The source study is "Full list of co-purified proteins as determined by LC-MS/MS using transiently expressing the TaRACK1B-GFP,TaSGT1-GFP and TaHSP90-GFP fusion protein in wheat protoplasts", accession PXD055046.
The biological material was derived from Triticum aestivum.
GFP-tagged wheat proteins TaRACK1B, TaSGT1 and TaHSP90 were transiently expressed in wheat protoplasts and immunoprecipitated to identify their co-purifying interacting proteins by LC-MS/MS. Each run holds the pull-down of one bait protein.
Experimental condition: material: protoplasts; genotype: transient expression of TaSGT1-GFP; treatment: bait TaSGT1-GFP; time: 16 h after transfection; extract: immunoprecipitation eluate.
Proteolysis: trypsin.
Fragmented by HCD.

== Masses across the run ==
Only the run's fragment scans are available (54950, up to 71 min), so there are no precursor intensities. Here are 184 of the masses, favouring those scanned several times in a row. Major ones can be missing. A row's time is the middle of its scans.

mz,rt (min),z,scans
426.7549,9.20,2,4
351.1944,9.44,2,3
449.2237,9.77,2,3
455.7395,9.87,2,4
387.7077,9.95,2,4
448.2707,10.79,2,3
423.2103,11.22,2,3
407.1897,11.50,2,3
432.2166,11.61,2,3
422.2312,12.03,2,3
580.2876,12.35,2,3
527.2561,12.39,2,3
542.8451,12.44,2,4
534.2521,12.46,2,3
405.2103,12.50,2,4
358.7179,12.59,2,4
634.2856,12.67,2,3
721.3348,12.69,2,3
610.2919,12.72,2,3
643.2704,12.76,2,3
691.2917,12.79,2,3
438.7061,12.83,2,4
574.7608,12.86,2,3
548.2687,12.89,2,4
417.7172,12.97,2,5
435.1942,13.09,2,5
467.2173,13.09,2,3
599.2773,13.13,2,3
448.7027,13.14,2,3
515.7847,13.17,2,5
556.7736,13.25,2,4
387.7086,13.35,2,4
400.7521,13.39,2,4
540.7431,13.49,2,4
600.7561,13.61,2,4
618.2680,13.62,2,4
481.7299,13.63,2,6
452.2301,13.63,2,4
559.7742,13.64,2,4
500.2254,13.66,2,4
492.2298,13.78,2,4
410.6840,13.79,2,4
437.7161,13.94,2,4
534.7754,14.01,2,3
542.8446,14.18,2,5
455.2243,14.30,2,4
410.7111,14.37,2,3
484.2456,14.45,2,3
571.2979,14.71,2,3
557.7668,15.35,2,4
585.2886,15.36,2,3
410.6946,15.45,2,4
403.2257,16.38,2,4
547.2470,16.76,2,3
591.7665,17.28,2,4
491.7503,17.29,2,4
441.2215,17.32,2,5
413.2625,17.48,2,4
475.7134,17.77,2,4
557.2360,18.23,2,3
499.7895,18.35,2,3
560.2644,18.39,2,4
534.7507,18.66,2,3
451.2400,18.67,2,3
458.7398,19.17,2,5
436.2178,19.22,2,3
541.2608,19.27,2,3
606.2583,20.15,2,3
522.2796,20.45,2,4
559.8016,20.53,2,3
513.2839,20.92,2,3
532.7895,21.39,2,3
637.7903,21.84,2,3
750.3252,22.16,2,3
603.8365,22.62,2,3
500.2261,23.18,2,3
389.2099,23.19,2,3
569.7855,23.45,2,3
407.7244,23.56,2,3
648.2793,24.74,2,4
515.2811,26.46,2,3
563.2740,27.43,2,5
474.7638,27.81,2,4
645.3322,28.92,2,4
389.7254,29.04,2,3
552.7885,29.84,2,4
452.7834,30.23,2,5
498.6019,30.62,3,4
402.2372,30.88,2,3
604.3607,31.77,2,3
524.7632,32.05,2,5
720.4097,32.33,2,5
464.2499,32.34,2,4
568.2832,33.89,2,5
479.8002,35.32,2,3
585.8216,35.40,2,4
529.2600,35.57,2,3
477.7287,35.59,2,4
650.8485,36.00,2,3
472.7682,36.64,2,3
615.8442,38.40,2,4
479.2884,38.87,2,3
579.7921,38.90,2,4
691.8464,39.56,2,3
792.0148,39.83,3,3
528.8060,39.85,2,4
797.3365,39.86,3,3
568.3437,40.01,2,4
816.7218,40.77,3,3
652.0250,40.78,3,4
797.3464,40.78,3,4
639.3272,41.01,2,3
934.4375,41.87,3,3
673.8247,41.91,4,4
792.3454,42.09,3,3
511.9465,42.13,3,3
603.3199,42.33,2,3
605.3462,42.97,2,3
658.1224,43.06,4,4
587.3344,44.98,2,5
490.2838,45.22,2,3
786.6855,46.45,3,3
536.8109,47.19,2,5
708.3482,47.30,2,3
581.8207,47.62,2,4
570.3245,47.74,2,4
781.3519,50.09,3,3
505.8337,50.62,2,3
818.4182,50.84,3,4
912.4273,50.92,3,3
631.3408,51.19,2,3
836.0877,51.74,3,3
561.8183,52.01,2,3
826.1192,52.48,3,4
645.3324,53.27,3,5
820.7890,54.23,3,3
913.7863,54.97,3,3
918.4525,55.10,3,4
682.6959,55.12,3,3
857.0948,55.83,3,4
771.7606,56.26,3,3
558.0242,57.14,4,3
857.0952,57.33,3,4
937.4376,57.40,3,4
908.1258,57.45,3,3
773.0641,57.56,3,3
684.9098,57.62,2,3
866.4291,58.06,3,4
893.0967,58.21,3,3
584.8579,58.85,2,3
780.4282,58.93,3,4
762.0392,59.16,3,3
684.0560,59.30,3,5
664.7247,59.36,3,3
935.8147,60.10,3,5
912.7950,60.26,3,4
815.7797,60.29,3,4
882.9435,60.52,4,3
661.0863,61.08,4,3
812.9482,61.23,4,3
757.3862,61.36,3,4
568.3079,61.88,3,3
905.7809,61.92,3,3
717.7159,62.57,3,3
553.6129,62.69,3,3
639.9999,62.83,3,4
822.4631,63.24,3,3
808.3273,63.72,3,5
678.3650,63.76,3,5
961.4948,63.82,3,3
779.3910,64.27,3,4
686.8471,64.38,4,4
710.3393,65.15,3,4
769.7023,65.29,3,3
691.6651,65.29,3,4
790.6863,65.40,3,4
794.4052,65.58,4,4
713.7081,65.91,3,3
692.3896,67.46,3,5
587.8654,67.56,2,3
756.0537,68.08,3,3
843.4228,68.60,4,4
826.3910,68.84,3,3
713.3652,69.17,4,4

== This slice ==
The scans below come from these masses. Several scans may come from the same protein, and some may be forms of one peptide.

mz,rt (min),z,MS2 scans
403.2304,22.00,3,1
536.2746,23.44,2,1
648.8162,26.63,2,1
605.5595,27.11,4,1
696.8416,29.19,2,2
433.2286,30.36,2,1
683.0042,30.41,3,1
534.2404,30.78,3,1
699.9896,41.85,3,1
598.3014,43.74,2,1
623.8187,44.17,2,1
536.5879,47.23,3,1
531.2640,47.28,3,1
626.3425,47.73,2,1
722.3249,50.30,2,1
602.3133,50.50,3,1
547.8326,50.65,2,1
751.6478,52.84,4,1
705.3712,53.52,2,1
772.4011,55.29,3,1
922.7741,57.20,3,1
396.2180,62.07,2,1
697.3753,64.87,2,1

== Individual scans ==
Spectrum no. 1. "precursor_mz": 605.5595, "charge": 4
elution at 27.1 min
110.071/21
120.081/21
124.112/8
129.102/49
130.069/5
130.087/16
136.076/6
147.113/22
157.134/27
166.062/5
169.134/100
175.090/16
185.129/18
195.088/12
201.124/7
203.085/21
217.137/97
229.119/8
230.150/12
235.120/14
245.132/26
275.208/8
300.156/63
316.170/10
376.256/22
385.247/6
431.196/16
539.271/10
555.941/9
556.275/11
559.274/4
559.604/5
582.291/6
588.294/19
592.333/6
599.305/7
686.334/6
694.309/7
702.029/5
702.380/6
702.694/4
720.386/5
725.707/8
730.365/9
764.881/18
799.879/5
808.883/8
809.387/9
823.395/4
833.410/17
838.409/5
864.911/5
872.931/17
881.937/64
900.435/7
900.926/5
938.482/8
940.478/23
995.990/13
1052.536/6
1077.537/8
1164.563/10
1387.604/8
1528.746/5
Shortlist:
1) IMALDLPHGGHLSHGYQTDTKK (99%)
Fragment matches: 110.071 [imm. H], 129.102 [y1-H2O], 130.087 [y1-NH3], 136.076 [imm. Y], 147.113 [y1], 157.134 [AL-CO internal], 175.090 [MA-CO internal], 185.129 [AL internal], 195.088 [HG internal], 201.124 [LS internal], 203.085 [MA internal], 217.137 [a2], 229.119 [LD internal], 230.150 [TK internal], 235.120 [PH internal], 245.132 [b2], 275.208 [y2], 300.156 [ALD internal], 316.170 [b3], 376.256 [y3], 431.196 [MALD internal], 539.271 [y9++], 555.941 [y15+++], 556.275 [y15+++ isotope], 588.294 [y16+++], 592.333 [y5], 599.305 [PHGGHL internal], 702.029 [y19+++], 702.380 [y6-H2O], 720.386 [y6], 725.707 [y20+++], 764.881 [y14++], 833.410 [y15++], 872.931 [y16-H2O++], 881.937 [y16++], 938.482 [y17++], 940.478 [y8], 995.990 [y18++], 1052.536 [y19++], 1077.537 [y9], 1164.563 [y10], 1528.746 [y14]

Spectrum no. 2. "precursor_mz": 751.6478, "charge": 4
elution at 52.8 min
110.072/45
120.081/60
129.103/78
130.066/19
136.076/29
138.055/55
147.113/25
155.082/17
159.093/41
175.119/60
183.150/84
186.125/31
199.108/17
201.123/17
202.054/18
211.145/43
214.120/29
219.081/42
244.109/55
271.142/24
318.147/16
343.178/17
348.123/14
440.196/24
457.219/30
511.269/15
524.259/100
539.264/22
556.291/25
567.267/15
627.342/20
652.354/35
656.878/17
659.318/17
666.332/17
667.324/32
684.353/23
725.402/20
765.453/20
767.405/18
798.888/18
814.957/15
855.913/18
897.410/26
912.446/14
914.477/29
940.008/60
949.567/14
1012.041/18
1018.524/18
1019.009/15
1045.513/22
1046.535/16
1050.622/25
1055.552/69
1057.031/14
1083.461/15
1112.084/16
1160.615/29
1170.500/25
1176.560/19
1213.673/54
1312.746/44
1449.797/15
Shortlist:
1) WGVNVQPLSGSPANFHVYTALLKPHDR (99%)
Fragment matches: 110.072 [imm. H], 120.081 [imm. F], 136.076 [imm. Y], 159.093 [imm. W], 175.119 [y1], 183.150 [PL-CO internal], 186.125 [VN-CO internal], 201.123 [LS internal], 211.145 [PL internal], 214.120 [VN internal], 244.109 [b2], 271.142 [GVN internal], 343.178 [b3], 440.196 [b4-NH3], 457.219 [b4], 524.259 [y4], 539.264 [b5-NH3], 556.291 [b5], 567.267 [PANFH internal], 652.354 [y5], 656.878 [y11++], 666.332 [b6-H2O], 667.324 [b6-NH3], 684.353 [b6], 725.402 [y12++], 940.008 [y16++], 949.567 [y8], 1012.041 [y18++], 1019.009 [b19-H2O++], 1046.535 [y19-H2O++], 1050.622 [y9], 1055.552 [y19++], 1112.084 [y20++], 1160.615 [y21++], 1213.673 [y10], 1312.746 [y11], 1449.797 [y12]

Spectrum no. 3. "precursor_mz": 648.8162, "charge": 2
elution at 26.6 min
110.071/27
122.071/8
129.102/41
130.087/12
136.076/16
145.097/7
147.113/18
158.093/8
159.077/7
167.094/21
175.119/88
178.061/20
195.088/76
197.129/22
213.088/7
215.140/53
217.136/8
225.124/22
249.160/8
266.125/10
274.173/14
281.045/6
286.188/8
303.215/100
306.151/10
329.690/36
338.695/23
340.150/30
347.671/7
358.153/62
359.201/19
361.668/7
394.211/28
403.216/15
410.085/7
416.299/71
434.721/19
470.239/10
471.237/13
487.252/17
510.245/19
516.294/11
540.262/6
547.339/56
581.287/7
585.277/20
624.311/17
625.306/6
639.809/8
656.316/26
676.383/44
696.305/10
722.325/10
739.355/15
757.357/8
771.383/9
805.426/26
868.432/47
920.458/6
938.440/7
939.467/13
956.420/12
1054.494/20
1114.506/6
Shortlist:
1) ELDAPFHGAPDK (99%)
Fragment matches: 110.071 [imm. H], 129.102 [y1-H2O], 130.087 [y1-NH3], 147.113 [y1], 215.140 [a2], 225.124 [b2-H2O], 266.125 [HGA internal], 340.150 [b3-H2O], 434.721 [y8++], 470.239 [y9++], 487.252 [y5], 510.245 [PFHGA internal], 624.311 [y6], 639.809 [p-H2O++], 771.383 [y7], 868.432 [y8], 938.440 [b9], 939.467 [y9], 1054.494 [y10]

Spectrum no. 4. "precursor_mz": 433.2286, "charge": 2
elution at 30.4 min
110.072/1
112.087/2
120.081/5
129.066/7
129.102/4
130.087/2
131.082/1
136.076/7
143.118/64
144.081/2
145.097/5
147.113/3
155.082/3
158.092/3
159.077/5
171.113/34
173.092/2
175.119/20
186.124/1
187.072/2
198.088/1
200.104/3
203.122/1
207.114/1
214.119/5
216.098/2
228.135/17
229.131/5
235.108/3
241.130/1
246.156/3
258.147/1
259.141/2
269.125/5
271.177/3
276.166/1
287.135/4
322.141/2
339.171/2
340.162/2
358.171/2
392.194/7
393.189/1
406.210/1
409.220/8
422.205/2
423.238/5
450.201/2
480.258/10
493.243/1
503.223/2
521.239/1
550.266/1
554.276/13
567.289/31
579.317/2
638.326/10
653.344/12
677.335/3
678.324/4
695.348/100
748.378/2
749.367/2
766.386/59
Shortlist:
1) VAGASAYAR (99%)
Fragment matches: 112.087 [imm. R-NH3], 129.066 [AG internal], 131.082 [AS-CO internal], 136.076 [imm. Y], 143.118 [a2], 158.092 [y1-NH3], 159.077 [AS internal], 171.113 [b2], 175.119 [y1], 198.088 [GAS-H2O internal], 200.104 [AGA internal], 207.114 [AY-CO internal], 216.098 [GAS internal], 228.135 [b3], 229.131 [y2-NH3], 235.108 [AY internal], 246.156 [y2], 287.135 [AGAS internal], 322.141 [SAY internal], 339.171 [y7-H2O++], 392.194 [y3-NH3], 409.220 [y3], 480.258 [y4], 550.266 [y5-NH3], 567.289 [y5], 638.326 [y6], 677.335 [y7-H2O], 678.324 [y7-NH3], 695.348 [y7], 748.378 [y8-H2O], 749.367 [y8-NH3], 766.386 [y8]

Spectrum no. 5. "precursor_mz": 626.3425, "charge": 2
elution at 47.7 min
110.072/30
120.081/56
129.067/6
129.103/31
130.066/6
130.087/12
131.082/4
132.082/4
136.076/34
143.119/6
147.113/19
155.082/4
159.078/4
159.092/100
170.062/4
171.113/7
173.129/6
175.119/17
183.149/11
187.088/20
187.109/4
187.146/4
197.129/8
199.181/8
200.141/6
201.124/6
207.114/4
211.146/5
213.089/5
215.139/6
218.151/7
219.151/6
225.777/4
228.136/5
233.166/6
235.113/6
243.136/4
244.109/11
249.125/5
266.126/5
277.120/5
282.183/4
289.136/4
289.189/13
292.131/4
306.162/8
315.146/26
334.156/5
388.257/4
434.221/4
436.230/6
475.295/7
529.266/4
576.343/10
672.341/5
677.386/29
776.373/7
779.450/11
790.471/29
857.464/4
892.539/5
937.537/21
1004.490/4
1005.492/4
Shortlist:
1) AGWFLTTSVAAK (99%)
Fragment matches: 120.081 [imm. F], 129.067 [b2], 129.103 [y1-H2O], 130.087 [y1-NH3], 143.119 [VA-CO internal], 147.113 [y1], 159.092 [imm. W], 171.113 [VA internal], 187.109 [SV internal], 187.146 [LT-CO internal], 197.129 [LT-H2O internal], 200.141 [y2-H2O], 201.124 [y2-NH3], 215.139 [LT internal], 218.151 [y2], 244.109 [GW internal], 289.189 [y3], 306.162 [WF-CO internal], 315.146 [b3], 334.156 [WF internal], 388.257 [y4], 475.295 [y5], 576.343 [y6], 677.386 [y7], 790.471 [y8], 937.537 [y9]

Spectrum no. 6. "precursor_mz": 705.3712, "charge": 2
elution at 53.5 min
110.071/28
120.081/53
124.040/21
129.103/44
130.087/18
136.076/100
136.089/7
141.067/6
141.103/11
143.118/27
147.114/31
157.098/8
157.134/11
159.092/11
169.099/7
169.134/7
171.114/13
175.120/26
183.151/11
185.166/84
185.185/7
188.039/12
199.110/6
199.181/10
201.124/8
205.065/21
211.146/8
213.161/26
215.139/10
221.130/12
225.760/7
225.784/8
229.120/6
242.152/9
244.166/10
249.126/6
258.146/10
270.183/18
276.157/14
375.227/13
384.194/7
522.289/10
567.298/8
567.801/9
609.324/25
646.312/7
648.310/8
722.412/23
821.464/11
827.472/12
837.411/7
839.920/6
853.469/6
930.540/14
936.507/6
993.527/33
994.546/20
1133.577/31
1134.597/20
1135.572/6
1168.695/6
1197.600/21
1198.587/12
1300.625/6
Shortlist:
1) VLGM[+15.9949]GDVLSFVEK (99%)
Fragment matches: 120.081 [imm. F], 129.103 [y1-H2O], 130.087 [y1-NH3], 147.114 [y1], 185.166 [a2], 213.161 [b2], 258.146 [y2-H2O], 270.183 [b3], 276.157 [y2], 375.227 [y3], 522.289 [y4], 609.324 [y5], 722.412 [y6], 821.464 [y7], 936.507 [y8], 993.527 [y9], 1134.597 [b11], 1197.600 [y11]

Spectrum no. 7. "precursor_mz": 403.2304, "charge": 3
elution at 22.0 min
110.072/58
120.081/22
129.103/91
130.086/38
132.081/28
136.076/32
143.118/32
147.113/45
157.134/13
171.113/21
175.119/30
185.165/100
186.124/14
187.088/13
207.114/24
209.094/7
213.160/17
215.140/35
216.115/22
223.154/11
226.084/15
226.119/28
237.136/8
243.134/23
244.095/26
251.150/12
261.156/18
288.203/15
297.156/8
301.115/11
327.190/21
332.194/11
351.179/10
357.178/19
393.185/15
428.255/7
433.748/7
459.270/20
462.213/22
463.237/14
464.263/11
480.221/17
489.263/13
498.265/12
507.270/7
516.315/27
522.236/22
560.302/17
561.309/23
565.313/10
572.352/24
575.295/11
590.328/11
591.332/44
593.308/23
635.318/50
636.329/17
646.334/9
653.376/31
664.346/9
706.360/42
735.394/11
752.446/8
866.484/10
Shortlist:
1) VLENVHIAANK (99%)
Fragment matches: 110.072 [imm. H], 129.103 [y1-H2O], 130.086 [y1-NH3], 147.113 [y1], 185.165 [a2], 213.160 [b2], 261.156 [y2], 327.190 [y6++], 332.194 [y3], 351.179 [NVH internal], 357.178 [LEN internal], 433.748 [y8++], 464.263 [NVHI internal], 480.221 [ENVH internal], 489.263 [y9-H2O++], 498.265 [y9++], 516.315 [y5], 653.376 [y6], 752.446 [y7], 866.484 [y8]

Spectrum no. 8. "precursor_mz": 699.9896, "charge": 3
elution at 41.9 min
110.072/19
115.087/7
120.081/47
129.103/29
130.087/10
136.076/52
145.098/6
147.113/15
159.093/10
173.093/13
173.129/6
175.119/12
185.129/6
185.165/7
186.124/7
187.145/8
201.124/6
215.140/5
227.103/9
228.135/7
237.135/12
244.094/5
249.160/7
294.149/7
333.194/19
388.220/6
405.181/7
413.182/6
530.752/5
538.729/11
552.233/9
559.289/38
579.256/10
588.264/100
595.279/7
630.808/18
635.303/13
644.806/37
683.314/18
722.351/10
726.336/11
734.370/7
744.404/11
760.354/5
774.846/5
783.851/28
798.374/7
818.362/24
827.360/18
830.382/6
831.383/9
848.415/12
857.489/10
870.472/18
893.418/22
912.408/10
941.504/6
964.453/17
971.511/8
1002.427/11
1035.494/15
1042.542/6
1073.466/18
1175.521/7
Shortlist:
1) VHSTSGNFDGALNVFEEM[+15.9949]K (99%)
Fragment matches: 110.072 [imm. H], 120.081 [imm. F], 129.103 [y1-H2O], 130.087 [y1-NH3], 147.113 [y1], 237.135 [b2], 244.094 [DGA internal], 294.149 [y2], 405.181 [y3-H2O], 413.182 [HSTS internal], 552.233 [y4], 635.303 [y5-CH4SO], 683.314 [b7], 734.370 [y6-CH4SO], 798.374 [y6], 830.382 [b8], 848.415 [y7-CH4SO], 912.408 [y7], 1002.427 [b10], 1073.466 [b11]

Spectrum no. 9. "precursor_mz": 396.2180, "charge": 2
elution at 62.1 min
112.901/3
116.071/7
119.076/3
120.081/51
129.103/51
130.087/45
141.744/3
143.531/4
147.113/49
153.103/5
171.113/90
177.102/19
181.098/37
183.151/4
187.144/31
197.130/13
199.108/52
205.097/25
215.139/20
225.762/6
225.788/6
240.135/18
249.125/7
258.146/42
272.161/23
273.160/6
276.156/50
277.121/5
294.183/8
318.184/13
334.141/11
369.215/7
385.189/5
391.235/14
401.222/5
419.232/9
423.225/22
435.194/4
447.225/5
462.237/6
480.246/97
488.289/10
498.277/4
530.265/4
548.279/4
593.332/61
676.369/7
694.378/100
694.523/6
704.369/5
Shortlist:
1) PTIGFEK (99%)
Fragment matches: 120.081 [imm. F], 129.103 [y1-H2O], 130.087 [y1-NH3], 147.113 [y1], 171.113 [a2], 177.102 [GF-CO internal], 181.098 [b2-H2O], 187.144 [TI-CO internal], 197.130 [TI-H2O internal], 199.108 [b2], 205.097 [GF internal], 215.139 [TI internal], 249.125 [FE-CO internal], 258.146 [y2-H2O], 272.161 [TIG internal], 276.156 [y2], 277.121 [FE internal], 294.183 [b3-H2O], 318.184 [IGF internal], 334.141 [GFE internal], 369.215 [b4], 419.232 [TIGF internal], 423.225 [y3], 447.225 [IGFE internal], 462.237 [y4-H2O], 480.246 [y4], 498.277 [b5-H2O], 593.332 [y5], 676.369 [y6-H2O], 694.378 [y6]

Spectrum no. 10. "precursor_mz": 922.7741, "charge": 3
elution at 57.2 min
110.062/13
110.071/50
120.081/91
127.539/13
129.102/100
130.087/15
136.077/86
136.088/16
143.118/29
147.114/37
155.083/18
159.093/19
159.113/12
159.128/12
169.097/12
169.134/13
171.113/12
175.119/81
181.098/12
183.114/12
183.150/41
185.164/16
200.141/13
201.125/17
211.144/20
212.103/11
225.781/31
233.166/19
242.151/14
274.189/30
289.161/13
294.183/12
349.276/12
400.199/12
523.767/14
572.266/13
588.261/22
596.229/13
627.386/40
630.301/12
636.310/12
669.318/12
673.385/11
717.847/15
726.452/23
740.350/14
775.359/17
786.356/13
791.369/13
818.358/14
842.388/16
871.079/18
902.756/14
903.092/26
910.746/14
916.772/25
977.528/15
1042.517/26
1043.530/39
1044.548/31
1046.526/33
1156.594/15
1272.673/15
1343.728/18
Shortlist: unassigned

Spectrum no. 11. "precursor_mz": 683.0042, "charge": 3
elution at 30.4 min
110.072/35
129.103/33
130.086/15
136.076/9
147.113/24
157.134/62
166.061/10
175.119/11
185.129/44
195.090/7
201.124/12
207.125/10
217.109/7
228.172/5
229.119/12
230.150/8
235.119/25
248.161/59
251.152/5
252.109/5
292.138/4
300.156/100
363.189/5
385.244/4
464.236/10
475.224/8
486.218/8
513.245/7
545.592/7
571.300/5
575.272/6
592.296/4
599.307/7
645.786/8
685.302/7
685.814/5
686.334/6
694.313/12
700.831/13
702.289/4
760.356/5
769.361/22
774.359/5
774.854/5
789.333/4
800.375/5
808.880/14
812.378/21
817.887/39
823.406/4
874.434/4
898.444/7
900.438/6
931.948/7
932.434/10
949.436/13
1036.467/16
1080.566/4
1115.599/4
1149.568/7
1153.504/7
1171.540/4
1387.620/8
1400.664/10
Shortlist:
1) ALDLPHGGHLSHGYQTDTK (99%)
Fragment matches: 110.072 [imm. H], 129.103 [y1-H2O], 130.086 [y1-NH3], 136.076 [imm. Y], 147.113 [y1], 157.134 [a2], 185.129 [b2], 195.090 [HG internal], 201.124 [LS internal], 207.125 [PH-CO internal], 229.119 [LD internal], 230.150 [y2-H2O], 235.119 [PH internal], 248.161 [y2], 251.152 [HL internal], 252.109 [HGG internal], 300.156 [b3], 363.189 [y3], 464.236 [y4], 475.224 [y8++], 486.218 [PHGGH internal], 575.272 [y10++], 592.296 [y5], 599.307 [PHGGHL internal], 700.831 [y13++], 760.356 [y14-H2O++], 769.361 [y14++], 808.880 [y15-H2O++], 812.378 [y7], 817.887 [y15++], 874.434 [y16++], 898.444 [b9], 900.438 [b17++], 931.948 [y17++], 949.436 [y8], 1036.467 [y9], 1080.566 [b11-H2O], 1149.568 [y10], 1400.664 [y13]

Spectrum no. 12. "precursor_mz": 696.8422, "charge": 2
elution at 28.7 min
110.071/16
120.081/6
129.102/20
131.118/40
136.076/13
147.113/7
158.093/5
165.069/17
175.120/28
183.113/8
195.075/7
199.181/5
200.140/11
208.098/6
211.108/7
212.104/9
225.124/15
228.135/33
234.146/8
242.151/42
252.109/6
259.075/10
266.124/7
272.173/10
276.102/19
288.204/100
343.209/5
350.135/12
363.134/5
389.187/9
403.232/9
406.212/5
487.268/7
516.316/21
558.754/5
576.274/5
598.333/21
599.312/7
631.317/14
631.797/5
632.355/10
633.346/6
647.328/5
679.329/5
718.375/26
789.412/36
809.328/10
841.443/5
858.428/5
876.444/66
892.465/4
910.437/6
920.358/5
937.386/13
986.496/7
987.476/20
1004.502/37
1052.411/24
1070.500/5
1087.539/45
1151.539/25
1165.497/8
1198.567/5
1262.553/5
Shortlist:
1) LQM[+15.9949]QSASDLDLR (99%)
Fragment matches: 158.093 [y1-NH3], 175.120 [y1], 225.124 [b2-NH3], 242.151 [b2], 276.102 [QM[+15.9949] internal], 288.204 [y2], 363.134 [M[+15.9949]QS internal], 389.187 [b3], 403.232 [y3], 516.316 [y4], 576.274 [y10++], 718.375 [y6], 789.412 [y7], 858.428 [y8-H2O], 876.444 [y8], 986.496 [y9-H2O], 987.476 [y9-NH3], 1004.502 [y9], 1087.539 [y10-CH4SO], 1151.539 [y10]

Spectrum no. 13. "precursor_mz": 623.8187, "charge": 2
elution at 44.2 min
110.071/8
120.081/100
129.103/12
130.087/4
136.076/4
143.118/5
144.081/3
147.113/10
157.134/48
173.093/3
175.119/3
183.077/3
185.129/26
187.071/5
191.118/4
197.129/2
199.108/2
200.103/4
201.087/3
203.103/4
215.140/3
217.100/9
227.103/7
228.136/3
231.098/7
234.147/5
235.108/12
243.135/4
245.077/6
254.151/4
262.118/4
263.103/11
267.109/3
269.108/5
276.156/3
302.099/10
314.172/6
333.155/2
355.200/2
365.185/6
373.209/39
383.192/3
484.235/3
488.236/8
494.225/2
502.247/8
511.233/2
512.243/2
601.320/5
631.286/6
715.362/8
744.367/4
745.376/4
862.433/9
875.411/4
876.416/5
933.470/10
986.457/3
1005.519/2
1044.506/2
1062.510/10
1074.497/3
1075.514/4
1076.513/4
Shortlist:
1) ALEAFNLDPEK (99%)
Fragment matches: 120.081 [imm. F], 129.103 [y1-H2O], 130.087 [y1-NH3], 147.113 [y1], 157.134 [a2], 173.093 [EA-CO internal], 183.077 [EA-H2O internal], 185.129 [b2], 199.108 [PE-CO internal], 201.087 [EA internal], 215.140 [LE-CO internal], 227.103 [PE internal], 228.136 [NL internal], 243.135 [LE internal], 262.118 [FN internal], 276.156 [y2], 314.172 [b3], 333.155 [AFN internal], 355.200 [y3-H2O], 373.209 [y3], 488.236 [y4], 601.320 [y5], 715.362 [y6], 862.433 [y7], 933.470 [y8], 1044.506 [y9-H2O], 1062.510 [y9]
Likely co-fragmented peptide: FDEGLTEAQMIEHMSK [z=3] - 234.147 [y2], 263.103 [b2], 365.185 [y3], 502.247 [y4], 631.286 [y5], 744.367 [y6], 875.411 [y7]

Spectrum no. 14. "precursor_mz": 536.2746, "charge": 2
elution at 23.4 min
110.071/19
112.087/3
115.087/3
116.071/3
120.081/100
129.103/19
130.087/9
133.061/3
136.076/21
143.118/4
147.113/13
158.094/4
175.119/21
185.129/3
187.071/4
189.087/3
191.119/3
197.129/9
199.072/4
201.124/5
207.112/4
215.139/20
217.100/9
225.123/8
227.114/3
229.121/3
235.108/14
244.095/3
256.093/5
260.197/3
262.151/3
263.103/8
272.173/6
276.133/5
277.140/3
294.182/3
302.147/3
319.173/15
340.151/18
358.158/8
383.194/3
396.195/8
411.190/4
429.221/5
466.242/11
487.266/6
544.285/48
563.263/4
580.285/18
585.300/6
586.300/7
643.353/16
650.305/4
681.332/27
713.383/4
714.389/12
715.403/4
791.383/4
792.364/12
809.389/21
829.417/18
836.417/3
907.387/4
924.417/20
Shortlist:
1) ELDAVGGASRP (99%)
Fragment matches: 112.087 [imm. R-NH3], 116.071 [y1], 215.139 [a2], 225.123 [b2-H2O], 272.173 [y2], 340.151 [b3-H2O], 358.158 [b3], 411.190 [b4-H2O], 487.266 [y5], 544.285 [y6], 643.353 [y7], 714.389 [y8], 829.417 [y9]

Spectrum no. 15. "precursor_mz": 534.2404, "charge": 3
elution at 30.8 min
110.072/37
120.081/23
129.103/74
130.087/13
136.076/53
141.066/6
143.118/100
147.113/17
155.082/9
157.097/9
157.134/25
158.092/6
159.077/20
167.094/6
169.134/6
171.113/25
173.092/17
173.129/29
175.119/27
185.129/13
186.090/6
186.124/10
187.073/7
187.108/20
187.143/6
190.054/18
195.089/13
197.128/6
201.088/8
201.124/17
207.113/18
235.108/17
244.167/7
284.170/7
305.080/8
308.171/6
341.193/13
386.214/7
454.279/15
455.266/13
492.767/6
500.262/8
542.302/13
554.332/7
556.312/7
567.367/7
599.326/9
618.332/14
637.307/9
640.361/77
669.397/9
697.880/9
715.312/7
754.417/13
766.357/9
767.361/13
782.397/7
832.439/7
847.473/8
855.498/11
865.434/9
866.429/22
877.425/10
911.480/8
Shortlist: no confident match

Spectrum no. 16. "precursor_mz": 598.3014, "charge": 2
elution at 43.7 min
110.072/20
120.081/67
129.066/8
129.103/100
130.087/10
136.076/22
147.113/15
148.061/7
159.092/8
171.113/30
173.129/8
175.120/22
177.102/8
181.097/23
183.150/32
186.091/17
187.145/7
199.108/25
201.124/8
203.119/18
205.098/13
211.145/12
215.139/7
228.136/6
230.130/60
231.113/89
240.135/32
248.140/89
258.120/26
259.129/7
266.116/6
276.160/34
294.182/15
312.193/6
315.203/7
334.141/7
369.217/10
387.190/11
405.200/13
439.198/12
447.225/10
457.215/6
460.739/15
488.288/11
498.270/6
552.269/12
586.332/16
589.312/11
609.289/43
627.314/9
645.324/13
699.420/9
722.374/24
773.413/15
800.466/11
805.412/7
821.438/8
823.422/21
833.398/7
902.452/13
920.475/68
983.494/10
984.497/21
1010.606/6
Shortlist:
1) QFPTIGFEKE (99%)
Fragment matches: 120.081 [imm. F], 148.061 [y1], 248.140 [a2], 259.129 [y2-NH3], 276.160 [y2], 294.182 [PTI-H2O internal], 312.193 [PTI internal], 334.141 [GFE internal], 369.217 [PTIG internal], 387.190 [y3-H2O], 405.200 [y3], 447.225 [IGFE internal], 460.739 [y8++], 552.269 [y4], 609.289 [y5], 627.314 [b6-NH3], 645.324 [PTIGFE internal], 722.374 [y6], 805.412 [y7-H2O], 823.422 [y7], 902.452 [b8-H2O], 920.475 [y8]

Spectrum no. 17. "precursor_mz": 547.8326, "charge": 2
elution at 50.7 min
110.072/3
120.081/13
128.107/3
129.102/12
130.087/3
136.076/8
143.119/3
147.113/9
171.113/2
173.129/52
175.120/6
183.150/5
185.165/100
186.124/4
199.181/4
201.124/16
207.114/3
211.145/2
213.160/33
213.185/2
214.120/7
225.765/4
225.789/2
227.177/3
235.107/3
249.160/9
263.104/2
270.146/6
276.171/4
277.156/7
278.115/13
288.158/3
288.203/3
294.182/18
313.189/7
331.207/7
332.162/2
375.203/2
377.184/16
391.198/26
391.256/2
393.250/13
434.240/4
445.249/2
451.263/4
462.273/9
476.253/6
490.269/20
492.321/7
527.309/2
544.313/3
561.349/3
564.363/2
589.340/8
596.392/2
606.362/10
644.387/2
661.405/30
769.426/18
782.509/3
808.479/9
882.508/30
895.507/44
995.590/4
Shortlist:
1) VILYNVVFK (99%)
Fragment matches: 120.081 [imm. F], 129.102 [y1-H2O], 130.087 [y1-NH3], 136.076 [imm. Y], 147.113 [y1], 185.165 [a2], 186.124 [NV-CO internal], 199.181 [IL-CO internal], 213.160 [b2], 214.120 [NV internal], 227.177 [IL internal], 276.171 [y2-H2O], 277.156 [y2-NH3], 278.115 [YN internal], 294.182 [y2], 313.189 [NVV internal], 377.184 [YNV internal], 391.198 [LYN internal], 393.250 [y3], 476.253 [YNVV internal], 490.269 [LYNV internal], 492.321 [y4], 589.340 [y5-NH3], 606.362 [y5], 769.426 [y6], 882.508 [y7], 995.590 [y8]

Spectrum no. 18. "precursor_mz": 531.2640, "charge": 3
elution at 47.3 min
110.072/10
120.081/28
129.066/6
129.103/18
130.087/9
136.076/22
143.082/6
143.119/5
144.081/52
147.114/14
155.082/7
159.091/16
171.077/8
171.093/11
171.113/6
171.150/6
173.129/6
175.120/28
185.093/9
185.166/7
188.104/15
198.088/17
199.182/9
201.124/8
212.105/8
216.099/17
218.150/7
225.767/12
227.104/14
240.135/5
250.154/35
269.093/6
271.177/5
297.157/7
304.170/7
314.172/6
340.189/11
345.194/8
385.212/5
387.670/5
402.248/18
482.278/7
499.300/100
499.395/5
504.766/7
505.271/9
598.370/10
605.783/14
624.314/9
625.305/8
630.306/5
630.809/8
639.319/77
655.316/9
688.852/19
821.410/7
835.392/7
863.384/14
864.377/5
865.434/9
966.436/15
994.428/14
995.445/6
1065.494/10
Shortlist:
1) NTVPGDVSAMVPGGIR, carrying a sodium ion in place of a proton (+21.982 Da) at an undetermined site (40%)
2) another sequence or form (60%)
Fragment matches: 143.119 [GI-CO internal], 155.082 [PG internal], 171.113 [GI internal], 173.129 [TV-CO internal], 175.120 [y1], 188.104 [a2], 198.088 [b2-H2O], 201.124 [TV internal], 212.105 [PGG internal], 216.099 [b2], 250.154 [y5++], 271.177 [y2-NH3], 297.157 [b3-H2O], 402.248 [y4], 482.278 [y5-NH3], 499.300 [y5], 598.370 [y6], 630.809 [y13-NH3++], 639.319 [y13++], 688.852 [y14++], 835.392 [a9], 863.384 [b9], 966.436 [a10], 994.428 [b10]

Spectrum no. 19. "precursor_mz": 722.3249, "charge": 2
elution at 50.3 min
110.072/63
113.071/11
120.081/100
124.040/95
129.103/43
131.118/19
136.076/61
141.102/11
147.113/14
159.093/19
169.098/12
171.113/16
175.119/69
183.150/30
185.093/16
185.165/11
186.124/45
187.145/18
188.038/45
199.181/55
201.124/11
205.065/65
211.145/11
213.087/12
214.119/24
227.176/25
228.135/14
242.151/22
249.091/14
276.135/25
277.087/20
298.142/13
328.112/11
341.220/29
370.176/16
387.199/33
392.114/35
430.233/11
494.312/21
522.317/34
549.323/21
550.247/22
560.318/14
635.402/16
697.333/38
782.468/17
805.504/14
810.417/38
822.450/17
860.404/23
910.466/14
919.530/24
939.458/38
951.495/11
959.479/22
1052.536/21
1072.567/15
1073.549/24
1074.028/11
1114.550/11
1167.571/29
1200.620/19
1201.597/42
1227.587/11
Shortlist:
1) M[+15.9949]EDLELFYPDR (99%)
Fragment matches: 120.081 [imm. F], 136.076 [imm. Y], 175.119 [y1], 213.087 [b2-CH4SO], 249.091 [a2], 277.087 [b2], 328.112 [b3-CH4SO], 370.176 [y3-NH3], 387.199 [y3], 392.114 [b3], 697.333 [y5], 810.417 [y6], 939.458 [y7], 1052.536 [y8], 1167.571 [y9]
Likely co-fragmented peptide: IINVIGEPIDERGDINTDHFLPIHR [z=4] - 227.176 [b2], 341.220 [b3], 522.317 [y4], 635.402 [y5], 782.468 [y6], 919.530 [y7]

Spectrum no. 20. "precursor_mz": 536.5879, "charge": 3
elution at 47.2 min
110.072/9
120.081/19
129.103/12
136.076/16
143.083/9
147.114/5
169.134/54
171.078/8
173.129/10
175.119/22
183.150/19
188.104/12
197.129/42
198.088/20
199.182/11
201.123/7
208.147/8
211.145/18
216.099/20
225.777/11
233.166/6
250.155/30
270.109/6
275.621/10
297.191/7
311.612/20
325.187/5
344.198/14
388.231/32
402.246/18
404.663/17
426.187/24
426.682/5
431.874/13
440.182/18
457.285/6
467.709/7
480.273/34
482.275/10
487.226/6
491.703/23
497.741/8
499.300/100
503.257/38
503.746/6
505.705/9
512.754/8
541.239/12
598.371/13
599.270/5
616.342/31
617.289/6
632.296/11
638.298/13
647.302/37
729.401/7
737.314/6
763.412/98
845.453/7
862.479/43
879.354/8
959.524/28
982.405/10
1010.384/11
Shortlist:
1) NTVPGDVSAMVPGGIR with a calcium ion in place of two protons (+37.947 Da) (unlocalised) (40%)
2) another sequence or form (60%)
Fragment matches: 175.119 [y1], 188.104 [a2], 198.088 [b2-H2O], 216.099 [b2], 250.155 [y5++], 325.187 [PGGI internal], 402.246 [y4], 431.874 [y13+++], 482.275 [y5-NH3], 499.300 [y5], 598.371 [y6], 638.298 [y13-H2O++], 647.302 [y13++], 729.401 [y7], 879.354 [b9], 982.405 [a10], 1010.384 [b10]

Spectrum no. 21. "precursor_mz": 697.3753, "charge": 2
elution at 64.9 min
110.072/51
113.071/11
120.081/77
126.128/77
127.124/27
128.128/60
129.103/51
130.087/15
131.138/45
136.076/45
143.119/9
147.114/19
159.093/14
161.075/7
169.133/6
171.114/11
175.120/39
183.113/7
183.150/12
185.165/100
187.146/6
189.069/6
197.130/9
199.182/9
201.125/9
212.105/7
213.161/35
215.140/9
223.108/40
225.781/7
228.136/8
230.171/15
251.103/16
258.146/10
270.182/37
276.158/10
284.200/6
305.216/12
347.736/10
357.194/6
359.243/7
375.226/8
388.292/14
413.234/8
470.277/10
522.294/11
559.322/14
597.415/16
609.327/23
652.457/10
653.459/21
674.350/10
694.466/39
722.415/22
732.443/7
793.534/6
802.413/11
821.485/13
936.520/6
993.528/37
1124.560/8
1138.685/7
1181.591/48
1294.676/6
Relative to scan 6, this peptide measures about 15.99 Da lighter. Recurring here: that scan's b3, y1, y2, y3, y4, y5, y6 and y9. Shifted by that mass: that scan's y11 to 1181.591.
Shortlist:
1) VLGMGDVLSFVEK (99%)
Fragment matches: 120.081 [imm. F], 129.103 [y1-H2O], 130.087 [y1-NH3], 147.114 [y1], 185.165 [a2], 213.161 [b2], 258.146 [y2-H2O], 270.182 [b3], 276.158 [y2], 375.226 [y3], 522.294 [y4], 609.327 [y5], 722.415 [y6], 821.485 [y7], 993.528 [y9], 1124.560 [y10], 1181.591 [y11], 1294.676 [y12]

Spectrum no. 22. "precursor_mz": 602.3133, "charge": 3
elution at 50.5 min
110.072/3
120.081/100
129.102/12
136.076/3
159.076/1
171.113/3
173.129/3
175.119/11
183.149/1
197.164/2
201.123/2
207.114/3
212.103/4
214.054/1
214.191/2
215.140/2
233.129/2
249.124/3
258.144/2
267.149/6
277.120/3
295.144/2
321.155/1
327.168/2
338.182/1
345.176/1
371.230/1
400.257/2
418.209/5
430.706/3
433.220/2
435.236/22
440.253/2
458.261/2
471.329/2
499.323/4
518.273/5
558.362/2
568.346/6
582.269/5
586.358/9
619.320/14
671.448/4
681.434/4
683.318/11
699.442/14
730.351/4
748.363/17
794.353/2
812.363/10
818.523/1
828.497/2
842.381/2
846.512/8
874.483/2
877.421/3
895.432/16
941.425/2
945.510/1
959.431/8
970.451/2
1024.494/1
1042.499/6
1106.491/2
Shortlist:
1) KISAVSIFFETM[+15.9949]PYR (99%)
Fragment matches: 120.081 [imm. F], 136.076 [imm. Y], 159.076 [SA internal], 171.113 [AV internal], 173.129 [IS-CO internal], 175.119 [y1], 201.123 [IS internal], 214.191 [a2], 249.124 [FE-CO internal], 258.144 [SAV internal], 267.149 [FF-CO internal], 277.120 [FE internal], 295.144 [FF internal], 321.155 [y2-NH3], 338.182 [y2], 345.176 [SAVS internal], 371.230 [ISAV internal], 400.257 [b4], 418.209 [y3-NH3], 435.236 [y3], 471.329 [a5], 499.323 [b5], 518.273 [y4-CH4SO], 558.362 [a6], 568.346 [b6-H2O], 582.269 [y4], 586.358 [b6], 619.320 [y5-CH4SO], 671.448 [a7], 681.434 [b7-H2O], 683.318 [y5], 699.442 [b7], 730.351 [y12-NH3++], 748.363 [y6-CH4SO], 794.353 [y6-H2O], 812.363 [y6], 828.497 [b8-H2O], 846.512 [b8], 895.432 [y7-CH4SO], 941.425 [y7-H2O], 959.431 [y7], 1042.499 [y8-CH4SO], 1106.491 [y8]

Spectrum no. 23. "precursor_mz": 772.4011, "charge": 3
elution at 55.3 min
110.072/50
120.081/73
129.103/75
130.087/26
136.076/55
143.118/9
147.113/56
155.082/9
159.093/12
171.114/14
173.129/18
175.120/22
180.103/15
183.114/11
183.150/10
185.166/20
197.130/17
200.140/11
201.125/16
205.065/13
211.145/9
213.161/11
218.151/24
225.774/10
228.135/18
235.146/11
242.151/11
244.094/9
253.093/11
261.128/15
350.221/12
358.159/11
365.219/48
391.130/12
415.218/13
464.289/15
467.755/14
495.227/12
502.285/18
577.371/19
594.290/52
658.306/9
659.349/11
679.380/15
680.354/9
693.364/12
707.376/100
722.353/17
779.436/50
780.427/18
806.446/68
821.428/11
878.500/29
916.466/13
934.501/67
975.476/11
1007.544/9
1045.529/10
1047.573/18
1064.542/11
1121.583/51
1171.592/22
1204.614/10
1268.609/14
Shortlist:
1) IVHDELVQLM[+15.9949]GGEVSDLVFAK (99%)
Fragment matches: 110.072 [imm. H], 120.081 [imm. F], 129.103 [y1-H2O], 130.087 [y1-NH3], 147.113 [y1], 183.114 [y3++], 185.166 [a2], 200.140 [y2-H2O], 201.125 [y2-NH3], 205.065 [M[+15.9949]G internal], 213.161 [b2], 218.151 [y2], 228.135 [VQ internal], 242.151 [QL internal], 244.094 [GGE internal], 253.093 [HD internal], 261.128 [LM[+15.9949] internal], 350.221 [b3], 358.159 [DEL internal], 365.219 [y3], 391.130 [M[+15.9949]GGE internal], 415.218 [VSDL internal], 464.289 [y4], 467.755 [b8++], 577.371 [y5], 594.290 [b5], 679.380 [a6], 707.376 [b6], 779.436 [y7], 806.446 [b7], 878.500 [y8], 934.501 [b8], 1007.544 [y9], 1047.573 [b9], 1121.583 [y11], 1268.609 [y12]

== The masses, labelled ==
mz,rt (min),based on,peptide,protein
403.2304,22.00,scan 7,VLENVHIAANK,Serine hydroxymethyltransferase (A0A0C4BJE5)
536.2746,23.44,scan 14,ELDAVGGASRP,signal-recognition-particle GTPase (A0A3B6HUD3)
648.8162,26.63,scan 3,ELDAPFHGAPDK,Smr domain-containing protein (A0A3B6JNB5)
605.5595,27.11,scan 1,IMALDLPHGGHLSHGYQTDTKK,Serine hydroxymethyltransferase (A0A0C4BJE5)
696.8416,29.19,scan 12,LQM[+15.9949]QSASDLDLR,Citrate synthase (A0A9R1MU01)
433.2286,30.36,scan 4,VAGASAYAR,Serine hydroxymethyltransferase (A0A0C4BJE5)
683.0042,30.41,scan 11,ALDLPHGGHLSHGYQTDTK,Serine hydroxymethyltransferase (A0A0C4BJE5)
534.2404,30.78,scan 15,unknown,-
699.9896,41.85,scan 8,VHSTSGNFDGALNVFEEM[+15.9949]K,Smr domain-containing protein (A0A3B6JNB5)
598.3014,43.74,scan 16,QFPTIGFEKE,Serine hydroxymethyltransferase (A0A0C4BJE5)
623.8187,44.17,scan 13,ALEAFNLDPEK,Serine hydroxymethyltransferase (A0A0C4BJE5)
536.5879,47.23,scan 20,NTVPGDVSAMVPGGIR with a calcium ion in place of two protons (+37.947 Da) (unlocalised) (only a guess),"Serine hydroxymethyltransferase (A0A0C4BJE5), if the peptide is right"
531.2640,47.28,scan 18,"NTVPGDVSAMVPGGIR and a sodium ion in place of a proton (+21.982 Da), position not fixed by the fragments (only a guess)","Serine hydroxymethyltransferase (A0A0C4BJE5), if the peptide is right"
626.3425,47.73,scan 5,AGWFLTTSVAAK,Smr domain-containing protein (A0A3B6JNB5)
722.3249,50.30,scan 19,M[+15.9949]EDLELFYPDR,signal-recognition-particle GTPase (A0A3B6HUD3)
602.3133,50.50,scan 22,KISAVSIFFETM[+15.9949]PYR,Serine hydroxymethyltransferase (A0A0C4BJE5)
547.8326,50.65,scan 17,VILYNVVFK,Smr domain-containing protein (A0A3B6JNB5)
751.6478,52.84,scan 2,WGVNVQPLSGSPANFHVYTALLKPHDR,Serine hydroxymethyltransferase (A0A0C4BJE5)
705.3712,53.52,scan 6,VLGM[+15.9949]GDVLSFVEK,signal-recognition-particle GTPase (A0A3B6HUD3)
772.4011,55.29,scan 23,IVHDELVQLM[+15.9949]GGEVSDLVFAK,signal-recognition-particle GTPase (A0A3B6HUD3)
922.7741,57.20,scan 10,unknown,-
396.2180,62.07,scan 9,PTIGFEK,Serine hydroxymethyltransferase (A0A0C4BJE5)
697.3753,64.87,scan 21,VLGMGDVLSFVEK,signal-recognition-particle GTPase (A0A3B6HUD3)

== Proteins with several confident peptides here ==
- Scans 1, 2, 4, 7, 9, 11, 13, 16 and 22: 9 peptides of Serine hydroxymethyltransferase (LOC123096060, A0A0C4BJE5). These scans cover residues 122-195, 221-229, 397-407 and 495-504 of its 510 residues. Scans 18 and 20 may belong here too.
- Scans 3, 5, 8 and 17: 4 peptides of Smr domain-containing protein (LOC123098233, A0A3B6JNB5). These scans cover residues 161-169, 275-293 and 651-674 of its 688 residues.
- Scans 6, 14, 19, 21 and 23: 4 peptides of signal-recognition-particle GTPase (LOC123086497, A0A3B6HUD3). These scans cover residues 147-167, 348-358, 363-375 and 544-554 of its 554 residues.